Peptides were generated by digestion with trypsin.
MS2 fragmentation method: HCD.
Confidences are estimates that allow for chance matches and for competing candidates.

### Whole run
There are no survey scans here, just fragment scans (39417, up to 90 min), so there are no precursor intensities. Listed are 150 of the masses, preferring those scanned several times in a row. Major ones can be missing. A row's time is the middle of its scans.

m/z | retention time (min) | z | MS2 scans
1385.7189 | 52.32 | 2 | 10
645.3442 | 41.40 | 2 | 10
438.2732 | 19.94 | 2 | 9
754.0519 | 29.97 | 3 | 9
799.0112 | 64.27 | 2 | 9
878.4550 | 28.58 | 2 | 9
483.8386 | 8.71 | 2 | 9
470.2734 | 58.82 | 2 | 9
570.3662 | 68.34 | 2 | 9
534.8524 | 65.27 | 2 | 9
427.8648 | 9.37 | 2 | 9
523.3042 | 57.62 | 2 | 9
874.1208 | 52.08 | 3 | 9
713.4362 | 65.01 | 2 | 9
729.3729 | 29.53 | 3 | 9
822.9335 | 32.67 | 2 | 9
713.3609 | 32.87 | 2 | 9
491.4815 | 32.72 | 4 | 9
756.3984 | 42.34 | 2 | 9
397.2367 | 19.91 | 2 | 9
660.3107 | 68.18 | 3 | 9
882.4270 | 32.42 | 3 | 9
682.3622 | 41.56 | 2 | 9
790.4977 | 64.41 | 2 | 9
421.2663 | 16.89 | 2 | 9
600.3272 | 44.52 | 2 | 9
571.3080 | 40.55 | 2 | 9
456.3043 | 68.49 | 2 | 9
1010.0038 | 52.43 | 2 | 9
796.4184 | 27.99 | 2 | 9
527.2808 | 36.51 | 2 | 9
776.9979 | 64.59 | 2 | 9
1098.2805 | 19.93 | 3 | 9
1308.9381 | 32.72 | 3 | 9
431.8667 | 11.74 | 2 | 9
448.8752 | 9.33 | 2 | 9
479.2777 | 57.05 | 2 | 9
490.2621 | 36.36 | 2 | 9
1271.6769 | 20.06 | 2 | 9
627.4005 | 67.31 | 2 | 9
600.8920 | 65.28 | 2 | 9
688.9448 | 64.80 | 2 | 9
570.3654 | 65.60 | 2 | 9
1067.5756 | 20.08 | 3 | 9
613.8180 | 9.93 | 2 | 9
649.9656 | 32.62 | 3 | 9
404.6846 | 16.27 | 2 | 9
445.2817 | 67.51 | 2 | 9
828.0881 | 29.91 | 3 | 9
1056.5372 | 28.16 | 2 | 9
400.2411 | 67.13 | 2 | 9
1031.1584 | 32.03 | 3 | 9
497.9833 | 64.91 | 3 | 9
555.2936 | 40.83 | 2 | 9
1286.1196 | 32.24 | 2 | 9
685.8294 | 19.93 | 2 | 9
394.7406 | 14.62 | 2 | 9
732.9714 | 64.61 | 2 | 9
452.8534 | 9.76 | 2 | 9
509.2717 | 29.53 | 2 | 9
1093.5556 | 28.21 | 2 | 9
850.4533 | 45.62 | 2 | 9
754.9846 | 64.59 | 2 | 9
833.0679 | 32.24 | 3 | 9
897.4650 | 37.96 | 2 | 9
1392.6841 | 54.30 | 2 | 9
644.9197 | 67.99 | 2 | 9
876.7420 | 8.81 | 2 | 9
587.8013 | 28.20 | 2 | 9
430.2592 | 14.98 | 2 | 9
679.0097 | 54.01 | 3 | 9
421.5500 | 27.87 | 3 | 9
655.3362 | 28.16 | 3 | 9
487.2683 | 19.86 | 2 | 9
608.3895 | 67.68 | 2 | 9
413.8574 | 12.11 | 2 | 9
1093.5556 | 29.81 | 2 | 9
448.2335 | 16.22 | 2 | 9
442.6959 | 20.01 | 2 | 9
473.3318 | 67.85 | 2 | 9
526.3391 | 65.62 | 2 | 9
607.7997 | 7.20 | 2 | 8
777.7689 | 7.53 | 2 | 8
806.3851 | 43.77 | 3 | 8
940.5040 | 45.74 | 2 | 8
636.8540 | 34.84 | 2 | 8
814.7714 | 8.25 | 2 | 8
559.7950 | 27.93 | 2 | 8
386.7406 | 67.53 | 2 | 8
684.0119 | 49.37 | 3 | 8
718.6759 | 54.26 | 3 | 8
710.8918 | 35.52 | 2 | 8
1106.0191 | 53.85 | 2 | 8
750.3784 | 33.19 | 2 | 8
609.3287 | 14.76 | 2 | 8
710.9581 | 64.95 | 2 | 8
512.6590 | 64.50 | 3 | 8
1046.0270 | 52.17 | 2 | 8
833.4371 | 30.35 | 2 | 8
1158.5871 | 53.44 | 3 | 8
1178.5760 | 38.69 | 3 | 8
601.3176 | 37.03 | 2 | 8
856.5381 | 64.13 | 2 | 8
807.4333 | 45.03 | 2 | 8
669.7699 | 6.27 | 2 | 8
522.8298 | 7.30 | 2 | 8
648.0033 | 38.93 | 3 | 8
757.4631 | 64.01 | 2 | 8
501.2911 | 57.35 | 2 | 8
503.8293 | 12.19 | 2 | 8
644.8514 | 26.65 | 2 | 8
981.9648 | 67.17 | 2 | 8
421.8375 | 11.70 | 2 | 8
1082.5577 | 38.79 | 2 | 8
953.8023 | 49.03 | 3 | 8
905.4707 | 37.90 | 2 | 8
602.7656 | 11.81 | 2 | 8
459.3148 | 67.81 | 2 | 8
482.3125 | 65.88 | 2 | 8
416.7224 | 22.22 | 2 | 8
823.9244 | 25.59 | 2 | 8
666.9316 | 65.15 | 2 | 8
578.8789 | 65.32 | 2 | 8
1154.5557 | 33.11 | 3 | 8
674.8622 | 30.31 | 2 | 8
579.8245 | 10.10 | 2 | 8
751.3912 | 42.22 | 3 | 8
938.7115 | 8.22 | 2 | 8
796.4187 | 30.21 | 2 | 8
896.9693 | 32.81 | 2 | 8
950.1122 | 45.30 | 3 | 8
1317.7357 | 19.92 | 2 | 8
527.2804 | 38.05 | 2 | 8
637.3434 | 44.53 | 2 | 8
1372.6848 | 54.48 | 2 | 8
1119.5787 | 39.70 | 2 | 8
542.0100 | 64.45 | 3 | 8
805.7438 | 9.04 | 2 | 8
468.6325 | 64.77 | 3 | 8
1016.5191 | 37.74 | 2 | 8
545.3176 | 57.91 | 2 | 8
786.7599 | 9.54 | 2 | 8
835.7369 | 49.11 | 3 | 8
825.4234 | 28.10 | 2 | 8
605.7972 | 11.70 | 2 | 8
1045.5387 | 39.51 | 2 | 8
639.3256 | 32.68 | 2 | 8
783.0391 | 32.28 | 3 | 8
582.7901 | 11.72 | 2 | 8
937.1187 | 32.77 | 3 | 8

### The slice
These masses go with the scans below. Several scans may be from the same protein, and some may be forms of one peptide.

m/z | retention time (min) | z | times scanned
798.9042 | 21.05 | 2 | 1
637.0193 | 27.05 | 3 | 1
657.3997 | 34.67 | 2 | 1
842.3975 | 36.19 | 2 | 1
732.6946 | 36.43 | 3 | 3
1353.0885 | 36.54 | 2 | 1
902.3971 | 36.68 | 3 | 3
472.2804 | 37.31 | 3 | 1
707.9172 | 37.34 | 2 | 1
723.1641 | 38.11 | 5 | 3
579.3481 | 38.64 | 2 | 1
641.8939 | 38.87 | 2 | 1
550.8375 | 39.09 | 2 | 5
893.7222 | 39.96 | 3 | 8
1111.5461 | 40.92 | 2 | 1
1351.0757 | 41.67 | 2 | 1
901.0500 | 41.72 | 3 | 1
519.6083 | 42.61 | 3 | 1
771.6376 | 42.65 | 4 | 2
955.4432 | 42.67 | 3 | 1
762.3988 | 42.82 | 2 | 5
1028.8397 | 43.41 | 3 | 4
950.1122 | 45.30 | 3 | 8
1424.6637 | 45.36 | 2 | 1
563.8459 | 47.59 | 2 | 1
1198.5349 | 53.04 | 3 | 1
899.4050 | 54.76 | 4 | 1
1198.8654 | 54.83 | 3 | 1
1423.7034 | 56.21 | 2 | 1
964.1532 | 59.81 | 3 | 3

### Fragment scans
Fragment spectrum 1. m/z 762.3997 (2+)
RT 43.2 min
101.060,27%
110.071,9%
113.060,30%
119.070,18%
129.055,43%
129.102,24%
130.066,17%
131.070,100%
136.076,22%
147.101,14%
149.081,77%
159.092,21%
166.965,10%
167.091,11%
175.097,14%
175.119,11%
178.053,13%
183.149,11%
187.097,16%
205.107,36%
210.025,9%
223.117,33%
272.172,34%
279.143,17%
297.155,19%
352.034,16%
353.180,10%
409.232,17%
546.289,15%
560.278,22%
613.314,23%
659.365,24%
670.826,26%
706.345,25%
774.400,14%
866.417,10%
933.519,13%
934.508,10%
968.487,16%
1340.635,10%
Proposed peptide: IANGSLGHDIHHPR, 90%
Peak identities: 175.119 y1 +R; 272.172 y2 +P; 409.232 y3 +H; 546.289 y4 +H; 774.400 y6 +DI; 968.487 y8 +GH; 613.314 y11^2 +GSL; 110.071 immonium H

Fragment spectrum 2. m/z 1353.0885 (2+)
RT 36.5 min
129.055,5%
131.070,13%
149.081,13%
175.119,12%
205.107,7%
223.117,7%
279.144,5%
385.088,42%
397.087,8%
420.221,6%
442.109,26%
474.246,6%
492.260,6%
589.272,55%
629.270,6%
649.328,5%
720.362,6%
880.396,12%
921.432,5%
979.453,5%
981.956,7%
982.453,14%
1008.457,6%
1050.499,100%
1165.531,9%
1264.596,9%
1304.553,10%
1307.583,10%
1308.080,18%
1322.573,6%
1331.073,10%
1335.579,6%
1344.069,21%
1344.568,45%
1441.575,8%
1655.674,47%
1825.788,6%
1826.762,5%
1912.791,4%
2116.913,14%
Proposed peptide: [Delta:H(2)C(2)]-AGYRDGFGASGSC[Carbamidomethyl]EVDAVC[Carbamidomethyl]ATQSGTR, 90%
Peak identities: 175.119 y1 +R; 420.221 y4 +SGT; 649.328 y6 +TQ; 720.362 y7 +A; 880.396 y8 +C[Carbamidomethyl]; 979.453 y9 +V; 1050.499 y10 +A; 1165.531 y11 +D; 1264.596 y12 +V; 1912.791 y19; 2116.913 y21 +GF; 1304.553 y25^2; 474.246 b4; 589.272 b5 +D; 921.432 b9; 1008.457 b10 +S; 1441.575 b14; 1655.674 b16 +VD; 1825.788 b18 +AV; 629.270 b6-NH3; 1344.069 precursor-H2O^2; 1344.568 precursor-NH3^2

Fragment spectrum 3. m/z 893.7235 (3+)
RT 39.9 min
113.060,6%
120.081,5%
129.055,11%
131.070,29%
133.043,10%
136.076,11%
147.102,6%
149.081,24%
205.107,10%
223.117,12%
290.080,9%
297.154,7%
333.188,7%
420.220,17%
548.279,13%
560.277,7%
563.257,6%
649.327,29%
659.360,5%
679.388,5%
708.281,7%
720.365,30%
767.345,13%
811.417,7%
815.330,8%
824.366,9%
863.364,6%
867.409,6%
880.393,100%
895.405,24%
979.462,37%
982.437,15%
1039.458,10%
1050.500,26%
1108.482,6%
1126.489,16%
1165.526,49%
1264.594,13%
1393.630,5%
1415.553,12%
Against scan 2, this peptide measures about 26.01 Da lighter. Recurring here: scan 2's y4, y6, y7, y8, y9, y10, y11 and y12. Moved by the same mass: that scan's b5 to 563.257, b9 to 895.405, b10 to 982.437, b14 to 1415.553.
Proposed peptide: AGYRDGFGASGSC[Carbamidomethyl]EVDAVC[Carbamidomethyl]ATQSGTR, 99%
Peak identities: 333.188 y3 +GTR; 420.220 y4 +S; 548.279 y5 +Q; 649.327 y6 +T; 720.365 y7 +A; 880.393 y8 +C[Carbamidomethyl]; 979.462 y9 +V; 1050.500 y10 +A; 1165.526 y11 +D; 1264.594 y12 +V; 1393.630 y13 +E; 563.257 b5; 767.345 b7 +GF; 824.366 b8 +G; 895.405 b9 +A; 982.437 b10 +S; 1039.458 b11 +G; 1126.489 b12 +S; 1415.553 b14 +C[Carbamidomethyl]E; 708.281 b14^2; 815.330 b16^2 +VD; 863.364 y8-NH3; 1108.482 b12-H2O; 867.409 a9; 290.080 int. C[Carbamidomethyl]E; 120.081 immonium F; 133.043 immonium C(cam); 136.076 immonium Y

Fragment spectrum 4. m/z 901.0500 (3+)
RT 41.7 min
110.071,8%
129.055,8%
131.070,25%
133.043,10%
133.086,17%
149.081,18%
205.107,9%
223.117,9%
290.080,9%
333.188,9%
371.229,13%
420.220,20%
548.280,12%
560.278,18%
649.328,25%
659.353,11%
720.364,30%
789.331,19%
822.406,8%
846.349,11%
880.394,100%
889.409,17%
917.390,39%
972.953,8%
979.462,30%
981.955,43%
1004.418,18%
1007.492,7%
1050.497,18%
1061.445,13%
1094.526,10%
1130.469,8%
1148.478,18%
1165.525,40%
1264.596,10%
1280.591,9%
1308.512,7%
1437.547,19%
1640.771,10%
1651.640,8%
Relative to scan 3, this peptide measures about 21.98 Da heavier. Shared peaks include scan 3's y5, y6, y7, y8, y9, y10, y11 and y12. Shifted by that mass: scan 3's b7 to 789.331, b8 to 846.349, b9 to 917.390, b10 to 1004.418, b11 to 1061.445.
Proposed peptide: AGYRDGFGASGSC[Carbamidomethyl]EVDAVC[Carbamidomethyl]ATQSGTR and a sodium ion in place of a proton (+21.982 Da), position not fixed by the fragments, 90%
Peak identities: 333.188 y3 +GTR; 420.220 y4 +S; 548.280 y5 +Q; 649.328 y6 +T; 720.364 y7 +A; 880.394 y8 +C[Carbamidomethyl]; 979.462 y9 +V; 1050.497 y10 +A; 1165.525 y11 +D; 1264.596 y12 +V; 789.331 b7; 846.349 b8 +G; 917.390 b9 +A; 1004.418 b10 +S; 1061.445 b11 +G; 1148.478 b12 +S; 1308.512 b13 +C[Carbamidomethyl]; 1437.547 b14 +E; 1651.640 b16 +VD; 1130.469 b12-H2O; 290.080 int. C[Carbamidomethyl]E; 133.043 immonium C(cam)

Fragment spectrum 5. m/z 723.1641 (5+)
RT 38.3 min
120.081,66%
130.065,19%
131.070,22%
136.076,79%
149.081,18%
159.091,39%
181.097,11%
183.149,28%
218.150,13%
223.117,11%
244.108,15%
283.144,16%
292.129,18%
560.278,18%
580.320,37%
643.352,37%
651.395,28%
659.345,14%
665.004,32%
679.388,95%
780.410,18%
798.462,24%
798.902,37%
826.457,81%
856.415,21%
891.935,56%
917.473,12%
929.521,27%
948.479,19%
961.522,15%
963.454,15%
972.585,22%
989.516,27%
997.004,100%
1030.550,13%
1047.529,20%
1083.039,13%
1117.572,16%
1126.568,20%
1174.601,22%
Proposed peptide: RTPPAGVFYQGWSATPIAN[Deamidated]GSLGHDIHHPRGDAK, 98%
Peak identities: 218.150 y2 +AK; 643.352 y6; 780.410 y7 +H; 917.473 y8 +H; 1030.550 y9 +I; 798.902 y15^2; 856.415 y16^2 +N[Deamidated]; 891.935 y17^2 +A; 948.479 y18^2 +I; 997.004 y19^2 +P; 665.004 y19^3; 1047.529 y20^2 +T; 1083.039 y21^2 +A; 1126.568 y22^2 +S; 580.320 b6; 679.388 b7 +V; 826.457 b8 +F; 989.516 b9 +Y; 1117.572 b10 +Q; 1174.601 b11 +G; 651.395 a7; 798.462 a8; 961.522 a9; 244.108 int. GW; 292.129 int. YQ; 120.081 immonium F; 136.076 immonium Y; 159.091 immonium W

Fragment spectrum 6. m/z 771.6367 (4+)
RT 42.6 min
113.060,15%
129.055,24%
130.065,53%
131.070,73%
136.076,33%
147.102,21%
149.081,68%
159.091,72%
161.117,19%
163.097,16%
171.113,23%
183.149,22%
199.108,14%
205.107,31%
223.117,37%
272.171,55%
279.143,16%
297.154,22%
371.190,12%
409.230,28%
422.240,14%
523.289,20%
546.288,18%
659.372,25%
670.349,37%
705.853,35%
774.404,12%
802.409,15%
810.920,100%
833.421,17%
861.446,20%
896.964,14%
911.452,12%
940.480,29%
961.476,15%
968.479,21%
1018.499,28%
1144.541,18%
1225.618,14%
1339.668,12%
Compared with scan 1, this peptide measures about 1559.73 Da heavier. The peaks in common include that scan's y2, y3, y4, y6 and y8.
Proposed peptide: TPPAGVFYQGWSATPIANGSLGHDIHHPR, 98%
Peak identities: 272.171 y2 +PR; 409.230 y3 +H; 546.288 y4 +H; 659.372 y5 +I; 774.404 y6 +D; 911.452 y7 +H; 968.479 y8 +G; 1225.618 y11 +GSL; 1339.668 y12 +N; 705.853 y13^2 +A; 810.920 y15^2 +PI; 861.446 y16^2 +T; 896.964 y17^2 +A; 940.480 y18^2 +S; 199.108 b2 +TP; 523.289 b6; 670.349 b7 +F; 833.421 b8 +Y; 961.476 b9 +Q; 1018.499 b10 +G; 802.409 y15-NH3^2; 171.113 a2; 422.240 int. PPAGV; 136.076 immonium Y; 159.091 immonium W

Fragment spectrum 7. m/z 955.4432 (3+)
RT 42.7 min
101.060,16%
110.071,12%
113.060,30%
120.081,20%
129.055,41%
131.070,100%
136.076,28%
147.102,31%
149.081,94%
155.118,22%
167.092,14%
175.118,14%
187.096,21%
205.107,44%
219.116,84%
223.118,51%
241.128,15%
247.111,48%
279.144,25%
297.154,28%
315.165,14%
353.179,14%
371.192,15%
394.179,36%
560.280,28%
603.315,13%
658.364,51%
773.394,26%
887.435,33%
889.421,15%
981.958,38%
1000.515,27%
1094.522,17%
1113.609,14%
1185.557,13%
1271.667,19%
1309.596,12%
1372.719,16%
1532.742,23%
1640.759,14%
Proposed peptide: M[Oxidation]VFTSSADGGSYIC[Carbamidomethyl]TGTLLNN[Deamidated]GNSPKR, 90%
Peak identities: 175.118 y1 +R; 658.364 y6; 773.394 y7 +N[Deamidated]; 887.435 y8 +N; 1000.515 y9 +L; 1113.609 y10 +L; 1271.667 y12 +GT; 1372.719 y13 +T; 1532.742 y14 +C[Carbamidomethyl]; 1185.557 y23^2; 1309.596 y25^2 +FT; 247.111 b2 +M[Oxidation]V; 394.179 b3 +F; 219.116 a2; 120.081 immonium F; 136.076 immonium Y

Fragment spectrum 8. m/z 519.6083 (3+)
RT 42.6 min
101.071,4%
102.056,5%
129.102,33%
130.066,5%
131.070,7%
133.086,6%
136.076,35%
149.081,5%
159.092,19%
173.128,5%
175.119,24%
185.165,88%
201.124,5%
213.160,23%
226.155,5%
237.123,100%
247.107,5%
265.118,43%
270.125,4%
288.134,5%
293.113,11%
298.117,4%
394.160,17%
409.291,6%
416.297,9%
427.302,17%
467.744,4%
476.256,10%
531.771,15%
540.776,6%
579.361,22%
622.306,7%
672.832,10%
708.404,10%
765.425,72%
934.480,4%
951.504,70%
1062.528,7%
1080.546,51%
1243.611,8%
Proposed peptide: IVTYEWGEYIKR, 99%
Peak identities: 175.119 y1 +R; 416.297 y3 +IK; 579.361 y4 +Y; 708.404 y5 +E; 765.425 y6 +G; 951.504 y7 +W; 476.256 y7^2; 1080.546 y8 +E; 540.776 y8^2; 1243.611 y9 +Y; 622.306 y9^2; 672.832 y10^2 +T; 213.160 b2 +IV; 934.480 y7-NH3; 467.744 y7-NH3^2; 1062.528 y8-H2O; 531.771 y8-H2O^2; 185.165 a2; 173.128 int. VT-CO; 201.124 int. VT; 237.123 int. TY-CO; 247.107 int. TY-H2O; 265.118 int. TY; 293.113 int. YE; 394.160 int. TYE; 102.056 immonium E; 136.076 immonium Y; 159.092 immonium W

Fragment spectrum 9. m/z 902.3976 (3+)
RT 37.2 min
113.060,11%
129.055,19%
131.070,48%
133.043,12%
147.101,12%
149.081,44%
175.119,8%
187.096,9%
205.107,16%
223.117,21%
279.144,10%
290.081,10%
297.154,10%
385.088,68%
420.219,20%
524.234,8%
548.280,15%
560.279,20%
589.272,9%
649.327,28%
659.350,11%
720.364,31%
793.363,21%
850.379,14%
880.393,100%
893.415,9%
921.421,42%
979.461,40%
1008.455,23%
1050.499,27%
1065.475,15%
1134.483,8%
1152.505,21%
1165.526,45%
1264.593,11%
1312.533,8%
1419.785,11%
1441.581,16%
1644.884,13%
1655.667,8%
The same neutral mass as scan 2, at another charge. Shared peaks include that scan's y4, y6, y7, y8, y9, y10, y11 and y12.
Proposed peptide: [Delta:H(2)C(2)]-AGYRDGFGASGSC[Carbamidomethyl]EVDAVC[Carbamidomethyl]ATQSGTR, 85%; else something unlisted, 15%
Peak identities: 175.119 y1 +R; 420.219 y4 +SGT; 548.280 y5 +Q; 649.327 y6 +T; 720.364 y7 +A; 880.393 y8 +C[Carbamidomethyl]; 979.461 y9 +V; 1050.499 y10 +A; 1165.526 y11 +D; 1264.593 y12 +V; 589.272 b5; 793.363 b7 +GF; 850.379 b8 +G; 921.421 b9 +A; 1008.455 b10 +S; 1065.475 b11 +G; 1152.505 b12 +S; 1312.533 b13 +C[Carbamidomethyl]; 1441.581 b14 +E; 1655.667 b16 +VD; 524.234 b11-H2O^2; 290.081 int. C[Carbamidomethyl]E; 133.043 immonium C(cam)

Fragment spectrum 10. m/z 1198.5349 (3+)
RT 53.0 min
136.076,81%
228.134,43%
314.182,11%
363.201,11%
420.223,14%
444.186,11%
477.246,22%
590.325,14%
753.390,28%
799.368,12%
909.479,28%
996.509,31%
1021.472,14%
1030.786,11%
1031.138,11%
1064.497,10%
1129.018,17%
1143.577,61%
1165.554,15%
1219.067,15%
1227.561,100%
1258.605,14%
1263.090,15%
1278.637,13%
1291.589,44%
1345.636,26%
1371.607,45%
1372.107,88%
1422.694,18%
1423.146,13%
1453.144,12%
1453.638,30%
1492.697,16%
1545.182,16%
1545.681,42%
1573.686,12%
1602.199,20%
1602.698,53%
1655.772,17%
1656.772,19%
Proposed peptide: GGLYGGPSYC[Carbamidomethyl]GAPTSQRNDYFSDFSGVYSQISR, 99%
Peak identities: 590.325 y5; 753.390 y6 +Y; 909.479 y8 +GV; 996.509 y9 +S; 1143.577 y10 +F; 1258.605 y11 +D; 1345.636 y12 +S; 1492.697 y13 +F; 1655.772 y14 +Y; 1227.561 y21^2; 1263.090 y22^2 +A; 1291.589 y23^2 +G; 1453.144 y25^2 +YC[Carbamidomethyl]; 1545.182 y27^2 +PS; 1573.686 y28^2 +G; 1602.199 y29^2 +G; 228.134 b3 +GGL; 1219.067 y21-NH3^2; 136.076 immonium Y; 1453.638 y25^2 M+1; 1545.681 y27^2 M+1; 1602.698 y29^2 M+1; 1656.772 y14 M+1

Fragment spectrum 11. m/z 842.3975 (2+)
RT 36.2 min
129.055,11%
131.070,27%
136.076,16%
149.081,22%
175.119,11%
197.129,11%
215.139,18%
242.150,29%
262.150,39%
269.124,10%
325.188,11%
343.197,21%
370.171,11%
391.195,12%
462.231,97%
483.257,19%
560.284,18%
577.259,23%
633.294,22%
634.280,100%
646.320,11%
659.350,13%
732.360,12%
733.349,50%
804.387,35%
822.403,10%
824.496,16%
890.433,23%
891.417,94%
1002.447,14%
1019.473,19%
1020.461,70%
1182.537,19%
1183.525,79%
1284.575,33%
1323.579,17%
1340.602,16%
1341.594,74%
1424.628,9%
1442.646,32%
Proposed peptide: unidentified

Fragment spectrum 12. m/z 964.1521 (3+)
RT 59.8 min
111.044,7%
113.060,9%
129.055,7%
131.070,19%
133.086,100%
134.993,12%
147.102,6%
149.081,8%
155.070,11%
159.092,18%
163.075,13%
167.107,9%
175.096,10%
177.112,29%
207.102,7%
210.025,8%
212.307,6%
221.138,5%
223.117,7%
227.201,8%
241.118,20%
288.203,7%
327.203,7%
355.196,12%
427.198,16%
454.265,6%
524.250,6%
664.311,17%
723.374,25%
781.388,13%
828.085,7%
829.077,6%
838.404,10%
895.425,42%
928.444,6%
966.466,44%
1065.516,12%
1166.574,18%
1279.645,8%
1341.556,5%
Proposed peptide: [Delta:H(2)C(2)]-VDWPSAVVEGGSSGSGLLTVAGDGSYQLR, 40%; else something unlisted, 60%
Peak identities: 288.203 y2 +LR; 723.374 y6; 838.404 y7 +D; 895.425 y8 +G; 966.466 y9 +A; 1166.574 y11 +TV; 241.118 b2 +[Delta:H(2)C(2)]-VD; 427.198 b3 +W; 524.250 b4 +P; 781.388 b7 +SAV; 664.311 b6-H2O; 355.196 int. PSAV; 454.265 int. PSAVV; 159.092 immonium W

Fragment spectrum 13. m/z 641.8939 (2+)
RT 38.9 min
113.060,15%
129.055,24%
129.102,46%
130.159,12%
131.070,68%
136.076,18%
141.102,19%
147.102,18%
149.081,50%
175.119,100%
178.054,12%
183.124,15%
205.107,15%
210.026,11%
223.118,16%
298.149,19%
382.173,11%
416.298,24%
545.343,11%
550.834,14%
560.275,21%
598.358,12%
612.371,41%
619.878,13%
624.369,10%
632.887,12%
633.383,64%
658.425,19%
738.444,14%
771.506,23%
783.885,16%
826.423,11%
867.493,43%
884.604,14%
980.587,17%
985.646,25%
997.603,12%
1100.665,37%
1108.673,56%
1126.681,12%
Proposed peptide: [Delta:H(2)C(2)]-RDTLLLELKR, 85%; else something unlisted, 15%
Peak identities: 175.119 y1 +R; 416.298 y3 +LK; 545.343 y4 +E; 658.425 y5 +L; 771.506 y6 +L; 884.604 y7 +L; 985.646 y8 +T; 1100.665 y9 +D; 550.834 y9^2; 183.124 b1 +[Delta:H(2)C(2)]-R; 298.149 b2 +D; 738.444 b6; 867.493 b7 +E; 980.587 b8 +L; 1108.673 b9 +K; 382.173 b3-NH3; 632.887 precursor-H2O^2; 633.383 precursor-NH3^2

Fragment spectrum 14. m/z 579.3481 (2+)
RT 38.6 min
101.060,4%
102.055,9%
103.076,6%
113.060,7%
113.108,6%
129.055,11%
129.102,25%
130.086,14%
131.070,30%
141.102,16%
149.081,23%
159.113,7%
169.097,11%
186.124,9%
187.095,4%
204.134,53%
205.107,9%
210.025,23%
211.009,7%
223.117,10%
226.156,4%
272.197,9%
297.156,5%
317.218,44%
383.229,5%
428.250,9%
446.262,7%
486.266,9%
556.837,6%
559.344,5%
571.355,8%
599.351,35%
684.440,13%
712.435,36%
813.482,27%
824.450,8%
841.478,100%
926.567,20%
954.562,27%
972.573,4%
Proposed peptide: unassigned

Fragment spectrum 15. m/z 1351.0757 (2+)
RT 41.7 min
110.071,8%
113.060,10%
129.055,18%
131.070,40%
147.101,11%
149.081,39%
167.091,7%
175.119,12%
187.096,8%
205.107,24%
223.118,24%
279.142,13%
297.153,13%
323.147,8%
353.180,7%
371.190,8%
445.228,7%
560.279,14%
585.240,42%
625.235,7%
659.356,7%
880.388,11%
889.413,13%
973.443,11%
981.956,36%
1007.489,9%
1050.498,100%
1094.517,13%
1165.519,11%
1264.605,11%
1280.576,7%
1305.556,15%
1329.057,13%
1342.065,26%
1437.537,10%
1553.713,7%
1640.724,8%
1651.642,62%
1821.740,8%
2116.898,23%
Proposed peptide: AGYRDGFGASGSC[Carbamidomethyl]EVDAVC[Carbamidomethyl]ATQSGTR plus a sodium ion in place of a proton (+21.982 Da), site not determined, 40%; else something unlisted, 60%
Peak identities: 175.119 y1 +R; 880.388 y8; 1050.498 y10 +AV; 1165.519 y11 +D; 1264.605 y12 +V; 2116.898 y21; 585.240 b5; 1437.537 b14; 1651.642 b16 +VD; 1821.740 b18 +AV; 625.235 b6-NH3; 1342.065 precursor-H2O^2

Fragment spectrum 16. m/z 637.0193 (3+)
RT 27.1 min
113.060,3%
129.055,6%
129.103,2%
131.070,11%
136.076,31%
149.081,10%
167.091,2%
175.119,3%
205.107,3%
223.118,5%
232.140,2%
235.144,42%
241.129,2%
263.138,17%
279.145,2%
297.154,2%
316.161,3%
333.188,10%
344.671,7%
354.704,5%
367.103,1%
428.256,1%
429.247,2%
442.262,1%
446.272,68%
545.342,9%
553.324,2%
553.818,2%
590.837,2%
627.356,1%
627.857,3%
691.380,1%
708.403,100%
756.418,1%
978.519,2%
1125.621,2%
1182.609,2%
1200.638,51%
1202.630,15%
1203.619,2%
Proposed peptide: no peptide assigned

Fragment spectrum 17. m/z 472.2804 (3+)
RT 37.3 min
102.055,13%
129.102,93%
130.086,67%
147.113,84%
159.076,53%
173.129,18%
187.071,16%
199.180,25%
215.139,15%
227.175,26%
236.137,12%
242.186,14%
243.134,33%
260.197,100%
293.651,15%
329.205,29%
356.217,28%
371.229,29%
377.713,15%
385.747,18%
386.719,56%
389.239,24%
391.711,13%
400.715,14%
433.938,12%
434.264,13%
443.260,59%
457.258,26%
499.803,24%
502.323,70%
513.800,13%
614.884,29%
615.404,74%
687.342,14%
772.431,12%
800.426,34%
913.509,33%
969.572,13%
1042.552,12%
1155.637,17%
Proposed peptide: DAKRDTLLLELK, 99%
Peak identities: 147.113 y1 +K; 260.197 y2 +L; 389.239 y3 +E; 502.323 y4 +L; 615.404 y5 +L; 614.884 y10^2; 433.938 y11^3 +A; 187.071 b2 +DA; 236.137 b4^2 +KR; 293.651 b5^2 +D; 687.342 b6 +T; 800.426 b7 +L; 400.715 b7^2; 913.509 b8 +L; 457.258 b8^2; 513.800 b9^2 +L; 1155.637 b10 +E; 129.102 y1-H2O; 130.086 y1-NH3; 242.186 y2-H2O; 371.229 y3-H2O; 391.711 b7-H2O^2; 159.076 a2; 772.431 a7; 199.180 int. LL-CO; 215.139 int. TL; 227.175 int. LL; 243.134 int. LE; 356.217 int. LLE; 102.055 immonium E

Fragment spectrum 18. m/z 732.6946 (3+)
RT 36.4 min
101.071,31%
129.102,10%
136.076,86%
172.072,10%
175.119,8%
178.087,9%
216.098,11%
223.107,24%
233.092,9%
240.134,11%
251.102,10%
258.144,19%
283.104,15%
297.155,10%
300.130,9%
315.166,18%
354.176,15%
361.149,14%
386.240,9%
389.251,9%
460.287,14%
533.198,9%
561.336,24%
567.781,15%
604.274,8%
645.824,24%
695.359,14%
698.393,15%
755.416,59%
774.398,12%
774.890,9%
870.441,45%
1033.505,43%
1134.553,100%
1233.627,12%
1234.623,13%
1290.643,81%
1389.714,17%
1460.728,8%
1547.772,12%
Proposed peptide: YSQGNVSAVGVTYDGHTALTR, 99%
Peak identities: 175.119 y1 +R; 389.251 y3 +LT; 460.287 y4 +A; 561.336 y5 +T; 698.393 y6 +H; 755.416 y7 +G; 870.441 y8 +D; 1033.505 y9 +Y; 1134.553 y10 +T; 567.781 y10^2; 1233.627 y11 +V; 1290.643 y12 +G; 645.824 y12^2; 1389.714 y13 +V; 695.359 y13^2; 1547.772 y15 +SA; 774.398 y15^2; 251.102 b2 +YS; 233.092 b2-H2O; 361.149 b3-H2O; 533.198 b5-NH3; 223.107 a2; 172.072 int. GN; 216.098 int. SQ; 240.134 int. VSA-H2O; 258.144 int. VSA; 300.130 int. QGN; 315.166 int. SAVG; 101.071 immonium Q; 136.076 immonium Y; 1234.623 y11 M+1

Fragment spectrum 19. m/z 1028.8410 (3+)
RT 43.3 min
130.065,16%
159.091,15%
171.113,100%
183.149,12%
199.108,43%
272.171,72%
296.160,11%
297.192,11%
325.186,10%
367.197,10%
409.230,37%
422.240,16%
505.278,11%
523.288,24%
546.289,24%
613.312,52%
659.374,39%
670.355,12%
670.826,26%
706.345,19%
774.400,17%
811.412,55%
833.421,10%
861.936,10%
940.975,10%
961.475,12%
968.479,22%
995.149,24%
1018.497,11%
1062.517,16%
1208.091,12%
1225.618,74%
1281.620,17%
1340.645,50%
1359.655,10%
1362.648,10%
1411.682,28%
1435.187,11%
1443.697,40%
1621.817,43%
Against scan 6, the neutral mass is about 0.98 Da heavier. Recurring here: scan 6's b10, y2, y3, y4, y5, y6, y8 and y11. Moved by the same mass, divided by the ion's charge: that scan's y12 to 1340.645, y13^2 to 706.345, y15^2 to 811.412, y16^2 to 861.936, y18^2 to 940.975.
Proposed peptide: TPPAGVFYQGWSATPIAN[Deamidated]GSLGHDIHHPR, 99%
Peak identities: 272.171 y2 +PR; 409.230 y3 +H; 546.289 y4 +H; 659.374 y5 +I; 774.400 y6 +D; 968.479 y8 +GH; 1225.618 y11 +GSL; 613.312 y11^2; 1340.645 y12 +N[Deamidated]; 670.826 y12^2; 1411.682 y13 +A; 706.345 y13^2; 1621.817 y15 +PI; 811.412 y15^2; 861.936 y16^2 +T; 940.975 y18^2 +SA; 1062.517 y20^2 +GW; 1208.091 y22^2 +YQ; 1281.620 y23^2 +F; 1359.655 y25^2 +GV; 1443.697 y27^2 +PA; 199.108 b2 +TP; 296.160 b3 +P; 367.197 b4 +A; 523.288 b6 +GV; 670.355 b7 +F; 833.421 b8 +Y; 961.475 b9 +Q; 1018.497 b10 +G; 1362.648 b13 +WSA; 1435.187 y27-NH3^2; 505.278 b6-H2O; 171.113 a2; 325.186 int. PAGV; 422.240 int. PPAGV; 159.091 immonium W

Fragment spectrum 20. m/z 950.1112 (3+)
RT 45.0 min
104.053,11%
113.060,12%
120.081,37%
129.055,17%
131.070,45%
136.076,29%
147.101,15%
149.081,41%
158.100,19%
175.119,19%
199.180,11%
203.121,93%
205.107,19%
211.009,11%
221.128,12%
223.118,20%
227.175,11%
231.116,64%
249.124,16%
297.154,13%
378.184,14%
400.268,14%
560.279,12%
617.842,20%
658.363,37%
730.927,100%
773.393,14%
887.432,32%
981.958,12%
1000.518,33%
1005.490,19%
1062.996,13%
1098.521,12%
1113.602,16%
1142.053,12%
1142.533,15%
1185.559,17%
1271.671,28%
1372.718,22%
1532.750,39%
Compared with scan 7, the neutral mass is about 16.00 Da lighter. The peaks in common include that scan's y7, y8, y9, y10, y12, y13, y14 and y23^2. Moved by the same mass: scan 7's b2 to 231.116, b3 to 378.184.
Proposed peptide: MVFTSSADGGSYIC[Carbamidomethyl]TGTLLNN[Deamidated]GNSPKR, 99%
Peak identities: 175.119 y1 +R; 400.268 y3 +PK; 658.363 y6 +GNS; 773.393 y7 +N[Deamidated]; 887.432 y8 +N; 1000.518 y9 +L; 1113.602 y10 +L; 1271.671 y12 +GT; 1372.718 y13 +T; 1532.750 y14 +C[Carbamidomethyl]; 1005.490 y19^2; 1062.996 y20^2 +D; 1098.521 y21^2 +A; 1185.559 y23^2 +SS; 231.116 b2 +MV; 378.184 b3 +F; 203.121 a2; 199.180 int. LL-CO; 221.128 int. FT-CO; 227.175 int. LL; 249.124 int. FT; 104.053 immonium M; 120.081 immonium F; 136.076 immonium Y

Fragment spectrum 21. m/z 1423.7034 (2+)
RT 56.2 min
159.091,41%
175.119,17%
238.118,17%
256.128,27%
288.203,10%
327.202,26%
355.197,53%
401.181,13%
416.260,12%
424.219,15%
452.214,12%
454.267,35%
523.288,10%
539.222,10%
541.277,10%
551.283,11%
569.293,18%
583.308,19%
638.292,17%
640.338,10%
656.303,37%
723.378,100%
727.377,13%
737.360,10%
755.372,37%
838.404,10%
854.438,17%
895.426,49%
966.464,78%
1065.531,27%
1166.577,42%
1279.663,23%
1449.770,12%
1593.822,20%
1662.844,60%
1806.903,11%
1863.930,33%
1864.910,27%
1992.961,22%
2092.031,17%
Proposed peptide: VDWPSAVVEGGSS[Dehydrated]GSGLLTVAGDGSYQLR, 80%; else something unlisted, 20%
Peak identities: 175.119 y1 +R; 288.203 y2 +L; 416.260 y3 +Q; 723.378 y6 +GSY; 838.404 y7 +D; 895.426 y8 +G; 966.464 y9 +A; 1065.531 y10 +V; 1166.577 y11 +T; 1279.663 y12 +L; 1449.770 y14 +GL; 1593.822 y16 +GS; 1662.844 y17 +S[Dehydrated]; 1806.903 y19 +GS; 1863.930 y20 +G; 1992.961 y21 +E; 2092.031 y22 +V; 401.181 b3 +VDW; 656.303 b6 +PSA; 755.372 b7 +V; 854.438 b8 +V; 638.292 b6-H2O; 737.360 b7-H2O; 727.377 a7; 238.118 int. PSA-H2O; 256.128 int. PSA; 355.197 int. PSAV; 454.267 int. PSAVV; 583.308 int. PSAVVE; 159.091 immonium W

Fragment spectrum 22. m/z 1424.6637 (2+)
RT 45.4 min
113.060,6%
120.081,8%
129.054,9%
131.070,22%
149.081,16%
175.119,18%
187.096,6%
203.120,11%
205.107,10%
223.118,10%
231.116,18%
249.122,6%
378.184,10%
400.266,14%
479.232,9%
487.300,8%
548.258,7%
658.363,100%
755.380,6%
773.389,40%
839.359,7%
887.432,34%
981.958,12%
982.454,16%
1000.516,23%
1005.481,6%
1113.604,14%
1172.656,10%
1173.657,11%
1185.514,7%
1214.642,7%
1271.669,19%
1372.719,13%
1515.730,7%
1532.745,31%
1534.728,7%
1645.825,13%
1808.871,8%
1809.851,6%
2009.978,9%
Same neutral mass as scan 20, at another charge and at about the same time. Shared peaks include scan 20's y7, y8, y9, y10, y12, y13, y14 and y19^2.
Proposed peptide: MVFTSSADGGSYIC[Carbamidomethyl]TGTLLNN[Deamidated]GNSPKR, 98%
Peak identities: 175.119 y1 +R; 400.266 y3 +PK; 487.300 y4 +S; 658.363 y6 +GN; 773.389 y7 +N[Deamidated]; 887.432 y8 +N; 1000.516 y9 +L; 1113.604 y10 +L; 1214.642 y11 +T; 1271.669 y12 +G; 1372.719 y13 +T; 1532.745 y14 +C[Carbamidomethyl]; 1645.825 y15 +I; 2009.978 y19; 1005.481 y19^2; 231.116 b2 +MV; 378.184 b3 +F; 479.232 b4 +T; 839.359 b8; 755.380 y7-H2O; 1515.730 y14-NH3; 548.258 b5-H2O; 203.120 a2; 249.122 int. FT; 120.081 immonium F

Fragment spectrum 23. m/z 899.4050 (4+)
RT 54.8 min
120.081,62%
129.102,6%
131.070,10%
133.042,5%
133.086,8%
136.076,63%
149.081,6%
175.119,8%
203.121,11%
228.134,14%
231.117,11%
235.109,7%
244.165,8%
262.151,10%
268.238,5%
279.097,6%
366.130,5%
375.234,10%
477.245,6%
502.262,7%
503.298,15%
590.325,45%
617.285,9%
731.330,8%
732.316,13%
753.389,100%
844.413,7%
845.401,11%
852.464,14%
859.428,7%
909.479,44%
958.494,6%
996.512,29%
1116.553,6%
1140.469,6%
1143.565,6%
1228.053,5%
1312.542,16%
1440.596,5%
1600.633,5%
Proposed peptide: GGLYGGPSYC[Carbamidomethyl]GAPTSQRNDYFSDFSGVYSQISR at M+1, 35%; else GGLYGGPSYC[Carbamidomethyl]GAPTSQRN[Deamidated]DYFSDFSGVYSQISR, 35%; else GGLYGGPSYC[Carbamidomethyl]GAPTSQR[Deamidated]NDYFSDFSGVYSQISR, 10%; else GGLYGGPSYC[Carbamidomethyl]GAPTSQ[Deamidated]RNDYFSDFSGVYSQISR, 5%
Peak identities (top candidate): 175.119 y1 +R; 262.151 y2 +S; 375.234 y3 +I; 503.298 y4 +Q; 590.325 y5 +S; 753.389 y6 +Y; 852.464 y7 +V; 909.479 y8 +G; 996.512 y9 +S; 228.134 b3 +GGL; 1140.469 b12; 235.109 int. FS; 279.097 int. DY; 120.081 immonium F; 133.042 immonium C(cam); 136.076 immonium Y

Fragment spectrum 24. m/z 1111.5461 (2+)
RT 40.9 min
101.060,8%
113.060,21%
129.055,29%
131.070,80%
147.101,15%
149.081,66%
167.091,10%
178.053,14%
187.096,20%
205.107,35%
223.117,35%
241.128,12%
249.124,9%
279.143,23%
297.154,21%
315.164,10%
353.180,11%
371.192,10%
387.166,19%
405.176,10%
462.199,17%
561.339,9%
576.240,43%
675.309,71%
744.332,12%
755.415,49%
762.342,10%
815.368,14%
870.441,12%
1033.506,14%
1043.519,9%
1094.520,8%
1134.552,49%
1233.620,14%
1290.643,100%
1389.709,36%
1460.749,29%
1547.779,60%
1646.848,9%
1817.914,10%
Relative to scan 18, the neutral mass is about 26.02 Da heavier. Shared peaks include scan 18's y7, y8, y9, y10, y11, y12, y13 and y15.
Proposed peptide: [Delta:H(2)C(2)]-YSQGNVSAVGVTYDGHTALTR, 90%
Peak identities: 561.339 y5; 755.415 y7 +GH; 870.441 y8 +D; 1033.506 y9 +Y; 1134.552 y10 +T; 1233.620 y11 +V; 1290.643 y12 +G; 1389.709 y13 +V; 1460.749 y14 +A; 1547.779 y15 +S; 1646.848 y16 +V; 1817.914 y18 +GN; 405.176 b3 +[Delta:H(2)C(2)]-YSQ; 462.199 b4 +G; 576.240 b5 +N; 675.309 b6 +V; 762.342 b7 +S; 387.166 b3-H2O; 744.332 b7-H2O; 815.368 b8-H2O; 249.124 a2; 315.164 int. SAVG

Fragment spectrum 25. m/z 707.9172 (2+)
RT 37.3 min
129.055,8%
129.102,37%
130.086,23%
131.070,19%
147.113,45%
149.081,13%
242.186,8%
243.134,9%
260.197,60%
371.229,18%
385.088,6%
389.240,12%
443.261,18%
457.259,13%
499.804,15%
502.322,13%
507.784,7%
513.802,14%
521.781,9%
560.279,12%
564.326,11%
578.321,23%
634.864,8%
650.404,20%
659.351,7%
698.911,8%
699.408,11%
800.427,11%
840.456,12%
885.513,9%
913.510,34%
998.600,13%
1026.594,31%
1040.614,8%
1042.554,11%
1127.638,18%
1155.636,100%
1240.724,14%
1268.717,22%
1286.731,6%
Same neutral mass as scan 17, in a different charge state and at about the same time. Recurring here: scan 17's b8, b8^2, b9^2, b10, y1, y2, y3 and y4.
Proposed peptide: DAKRDTLLLELK, 99%
Peak identities: 147.113 y1 +K; 260.197 y2 +L; 389.240 y3 +E; 502.322 y4 +L; 650.404 y11^2; 800.427 b7; 913.510 b8 +L; 457.259 b8^2; 1026.594 b9 +L; 513.802 b9^2; 1155.636 b10 +E; 578.321 b10^2; 1268.717 b11 +L; 634.864 b11^2; 129.102 y1-H2O; 130.086 y1-NH3; 242.186 y2-H2O; 371.229 y3-H2O; 885.513 a8; 998.600 a9; 1127.638 a10; 1240.724 a11; 698.911 precursor-H2O^2; 699.408 precursor-NH3^2; 243.134 int. LE

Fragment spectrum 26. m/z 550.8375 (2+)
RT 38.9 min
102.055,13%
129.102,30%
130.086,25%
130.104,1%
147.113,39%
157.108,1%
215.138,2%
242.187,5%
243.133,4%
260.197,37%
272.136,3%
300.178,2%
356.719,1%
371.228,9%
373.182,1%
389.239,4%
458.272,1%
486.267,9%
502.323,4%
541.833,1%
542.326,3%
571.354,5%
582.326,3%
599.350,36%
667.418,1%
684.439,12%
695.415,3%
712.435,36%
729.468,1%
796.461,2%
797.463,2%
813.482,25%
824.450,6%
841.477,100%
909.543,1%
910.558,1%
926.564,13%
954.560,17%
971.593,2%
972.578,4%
Compared with scan 17, the neutral mass is about 314.16 Da lighter. Recurring here: that scan's y1, y2, y3 and y4. Shifted by that mass, divided by the ion's charge: scan 17's b6 to 373.182 (b3 here), b7 to 486.267 (b4 here), b8 to 599.350 (b5 here), b8^2 to 300.178 (b5^2 here), b9^2 to 356.719 (b6^2 here).
Proposed peptide: RDTLLLELK, 99%
Peak identities: 147.113 y1 +K; 260.197 y2 +L; 389.239 y3 +E; 502.323 y4 +L; 272.136 b2 +RD; 373.182 b3 +T; 486.267 b4 +L; 599.350 b5 +L; 300.178 b5^2; 712.435 b6 +L; 356.719 b6^2; 841.477 b7 +E; 954.560 b8 +L; 129.102 y1-H2O; 130.086 y1-NH3; 242.187 y2-H2O; 371.228 y3-H2O; 582.326 b5-NH3; 695.415 b6-NH3; 824.450 b7-NH3; 458.272 a4; 571.354 a5; 684.439 a6; 813.482 a7; 926.564 a8; 541.833 precursor-H2O^2; 542.326 precursor-NH3^2; 215.138 int. TL; 243.133 int. LE; 102.055 immonium E; 130.104 y1-H2O M+1

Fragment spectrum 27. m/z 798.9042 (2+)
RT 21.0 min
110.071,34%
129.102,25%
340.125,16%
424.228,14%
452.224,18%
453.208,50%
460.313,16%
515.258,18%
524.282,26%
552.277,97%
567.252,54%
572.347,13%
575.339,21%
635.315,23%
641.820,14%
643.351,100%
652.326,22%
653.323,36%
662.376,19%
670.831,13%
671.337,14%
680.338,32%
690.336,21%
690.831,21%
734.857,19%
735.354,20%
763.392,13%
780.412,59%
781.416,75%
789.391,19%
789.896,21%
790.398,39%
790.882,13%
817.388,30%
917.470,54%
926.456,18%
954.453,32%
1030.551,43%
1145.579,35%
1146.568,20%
Compared with scan 5, this peptide measures about 2014.99 Da lighter. Shared peaks include that scan's y6, y7, y8 and y9.
Proposed peptide: GSLGHDIHHPRGDAK, 99%
Peak identities: 643.351 y6; 780.412 y7 +H; 917.470 y8 +H; 1030.551 y9 +I; 1145.579 y10 +D; 641.820 y11^2 +H; 452.224 b5; 567.252 b6 +D; 680.338 b7 +I; 817.388 b8 +H; 954.453 b9 +H; 690.336 b13^2; 129.102 y1-H2O; 763.392 y7-NH3; 424.228 a5; 926.456 a9; 789.896 precursor-H2O^2; 790.398 precursor-NH3^2; 110.071 immonium H

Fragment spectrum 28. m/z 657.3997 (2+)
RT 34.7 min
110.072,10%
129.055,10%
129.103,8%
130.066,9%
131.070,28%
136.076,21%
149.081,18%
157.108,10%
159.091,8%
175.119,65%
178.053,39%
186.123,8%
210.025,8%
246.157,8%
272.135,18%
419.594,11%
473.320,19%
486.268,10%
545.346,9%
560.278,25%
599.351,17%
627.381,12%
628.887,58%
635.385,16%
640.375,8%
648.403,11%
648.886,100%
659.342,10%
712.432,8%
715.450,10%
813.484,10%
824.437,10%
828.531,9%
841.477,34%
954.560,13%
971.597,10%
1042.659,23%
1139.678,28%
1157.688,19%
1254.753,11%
Against scan 26, this peptide measures about 213.12 Da heavier. The peaks in common include that scan's b2, b4, b5, b6, b7 and b8. Moved by the same mass: that scan's y2 to 473.320 (y3 here), y4 to 715.450 (y5 here).
Proposed peptide: RDTLLLELK[Carbamidomethyl]R, 90%
Peak identities: 175.119 y1 +R; 473.320 y3 +LK[Carbamidomethyl]; 715.450 y5 +LE; 828.531 y6 +L; 1042.659 y8 +TL; 1157.688 y9 +D; 272.135 b2 +RD; 486.268 b4 +TL; 599.351 b5 +L; 712.432 b6 +L; 841.477 b7 +E; 954.560 b8 +L; 1139.678 b9 +K[Carbamidomethyl]; 157.108 y1-H2O; 813.484 a7; 648.886 precursor-NH3^2

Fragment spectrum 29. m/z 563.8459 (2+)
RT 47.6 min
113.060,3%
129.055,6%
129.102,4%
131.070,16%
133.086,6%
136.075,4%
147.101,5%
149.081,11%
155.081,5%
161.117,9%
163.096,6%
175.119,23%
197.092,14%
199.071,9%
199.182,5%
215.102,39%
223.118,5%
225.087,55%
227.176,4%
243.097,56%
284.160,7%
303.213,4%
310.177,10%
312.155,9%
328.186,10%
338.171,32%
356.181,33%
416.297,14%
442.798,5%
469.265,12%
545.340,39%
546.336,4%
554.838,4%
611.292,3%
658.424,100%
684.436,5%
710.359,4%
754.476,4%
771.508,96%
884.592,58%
Against scan 13, the neutral mass is about 156.10 Da lighter. Recurring here: that scan's y1, y3, y4, y5, y6 and y7.
Proposed peptide: [Delta:H(2)C(2)]-DTLLLELKR, 85%; else something unlisted, 15%
Peak identities: 175.119 y1 +R; 303.213 y2 +K; 416.297 y3 +L; 545.340 y4 +E; 658.424 y5 +L; 771.508 y6 +L; 884.592 y7 +L; 442.798 y7^2; 243.097 b2 +[Delta:H(2)C(2)]-DT; 356.181 b3 +L; 469.265 b4 +L; 754.476 y6-NH3; 225.087 b2-H2O; 338.171 b3-H2O; 215.102 a2; 328.186 a3; 554.838 precursor-H2O^2; 199.182 int. LL-CO; 227.176 int. LL

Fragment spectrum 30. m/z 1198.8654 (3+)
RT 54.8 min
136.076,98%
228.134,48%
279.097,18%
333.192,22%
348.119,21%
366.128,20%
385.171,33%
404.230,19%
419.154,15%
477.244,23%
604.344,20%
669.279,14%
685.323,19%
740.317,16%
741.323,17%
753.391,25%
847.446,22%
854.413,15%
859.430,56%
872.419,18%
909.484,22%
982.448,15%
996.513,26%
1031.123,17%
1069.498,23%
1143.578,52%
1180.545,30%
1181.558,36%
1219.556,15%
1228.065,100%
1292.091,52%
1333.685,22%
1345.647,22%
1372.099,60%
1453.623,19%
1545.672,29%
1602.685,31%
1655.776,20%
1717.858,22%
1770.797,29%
Compared with scan 10, the neutral mass is about 0.99 Da heavier. Shared peaks include scan 10's b3, y6, y8, y9, y10, y12 and y14. Moved by the same mass, divided by the ion's charge: that scan's y21^2 to 1228.065, y23^2 to 1292.091, y25^2 to 1453.623, y27^2 to 1545.672, y29^2 to 1602.685.
Proposed peptide: GGLYGGPSYC[Carbamidomethyl]GAPTSQRN[Deamidated]DYFSDFSGVYSQISR, 70%; else GGLYGGPSYC[Carbamidomethyl]GAPTSQ[Deamidated]RNDYFSDFSGVYSQISR, 15%; else something unlisted, 15%
Positional isomers that this scan does not fully resolve.
Peak identities (top candidate): 753.391 y6; 909.484 y8 +GV; 996.513 y9 +S; 1143.578 y10 +F; 1345.647 y12 +SD; 1655.776 y14 +YF; 1770.797 y15 +D; 1228.065 y21^2; 1292.091 y23^2 +GA; 1453.623 y25^2 +YC[Carbamidomethyl]; 1545.672 y27^2 +PS; 1602.685 y29^2 +GG; 228.134 b3 +GGL; 1219.556 y21-NH3^2; 279.097 int. DY; 685.323 int. PTSQRN[Deamidated]; 136.076 immonium Y

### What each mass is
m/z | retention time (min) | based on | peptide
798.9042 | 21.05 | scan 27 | GSLGHDIHHPRGDAK
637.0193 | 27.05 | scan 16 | unknown
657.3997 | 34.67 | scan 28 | RDTLLLELK[Carbamidomethyl]R
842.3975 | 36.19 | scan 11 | unknown
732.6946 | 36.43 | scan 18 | YSQGNVSAVGVTYDGHTALTR
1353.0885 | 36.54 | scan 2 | [Delta:H(2)C(2)]-AGYRDGFGASGSC[Carbamidomethyl]EVDAVC[Carbamidomethyl]ATQSGTR
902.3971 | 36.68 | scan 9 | [Delta:H(2)C(2)]-AGYRDGFGASGSC[Carbamidomethyl]EVDAVC[Carbamidomethyl]ATQSGTR
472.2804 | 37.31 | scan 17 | DAKRDTLLLELK
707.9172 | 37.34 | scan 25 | DAKRDTLLLELK
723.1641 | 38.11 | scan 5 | RTPPAGVFYQGWSATPIAN[Deamidated]GSLGHDIHHPRGDAK
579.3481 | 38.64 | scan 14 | unknown
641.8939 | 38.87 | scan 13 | [Delta:H(2)C(2)]-RDTLLLELKR
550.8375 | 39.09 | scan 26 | RDTLLLELK
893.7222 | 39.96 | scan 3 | AGYRDGFGASGSC[Carbamidomethyl]EVDAVC[Carbamidomethyl]ATQSGTR
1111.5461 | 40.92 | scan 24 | [Delta:H(2)C(2)]-YSQGNVSAVGVTYDGHTALTR
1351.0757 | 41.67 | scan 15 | AGYRDGFGASGSC[Carbamidomethyl]EVDAVC[Carbamidomethyl]ATQSGTR plus a sodium ion in place of a proton (+21.982 Da), site not determined (only a guess)
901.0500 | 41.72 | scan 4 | AGYRDGFGASGSC[Carbamidomethyl]EVDAVC[Carbamidomethyl]ATQSGTR with a sodium ion in place of a proton (+21.982 Da); the site is not settled
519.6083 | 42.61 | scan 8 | IVTYEWGEYIKR
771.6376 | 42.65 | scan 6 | TPPAGVFYQGWSATPIANGSLGHDIHHPR
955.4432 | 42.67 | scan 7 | M[Oxidation]VFTSSADGGSYIC[Carbamidomethyl]TGTLLNN[Deamidated]GNSPKR
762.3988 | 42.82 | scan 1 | IANGSLGHDIHHPR
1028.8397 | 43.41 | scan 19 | TPPAGVFYQGWSATPIAN[Deamidated]GSLGHDIHHPR
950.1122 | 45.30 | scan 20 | MVFTSSADGGSYIC[Carbamidomethyl]TGTLLNN[Deamidated]GNSPKR
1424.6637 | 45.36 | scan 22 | MVFTSSADGGSYIC[Carbamidomethyl]TGTLLNN[Deamidated]GNSPKR
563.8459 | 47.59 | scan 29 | [Delta:H(2)C(2)]-DTLLLELKR
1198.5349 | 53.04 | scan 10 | GGLYGGPSYC[Carbamidomethyl]GAPTSQRNDYFSDFSGVYSQISR
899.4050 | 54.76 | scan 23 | GGLYGGPSYC[Carbamidomethyl]GAPTSQRNDYFSDFSGVYSQISR at M+1 (modification uncertain)
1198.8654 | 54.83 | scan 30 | GGLYGGPSYC[Carbamidomethyl]GAPTSQRN[Deamidated]DYFSDFSGVYSQISR (site uncertain)
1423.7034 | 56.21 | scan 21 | VDWPSAVVEGGSS[Dehydrated]GSGLLTVAGDGSYQLR (uncertain)
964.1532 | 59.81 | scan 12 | [Delta:H(2)C(2)]-VDWPSAVVEGGSSGSGLLTVAGDGSYQLR (only a guess)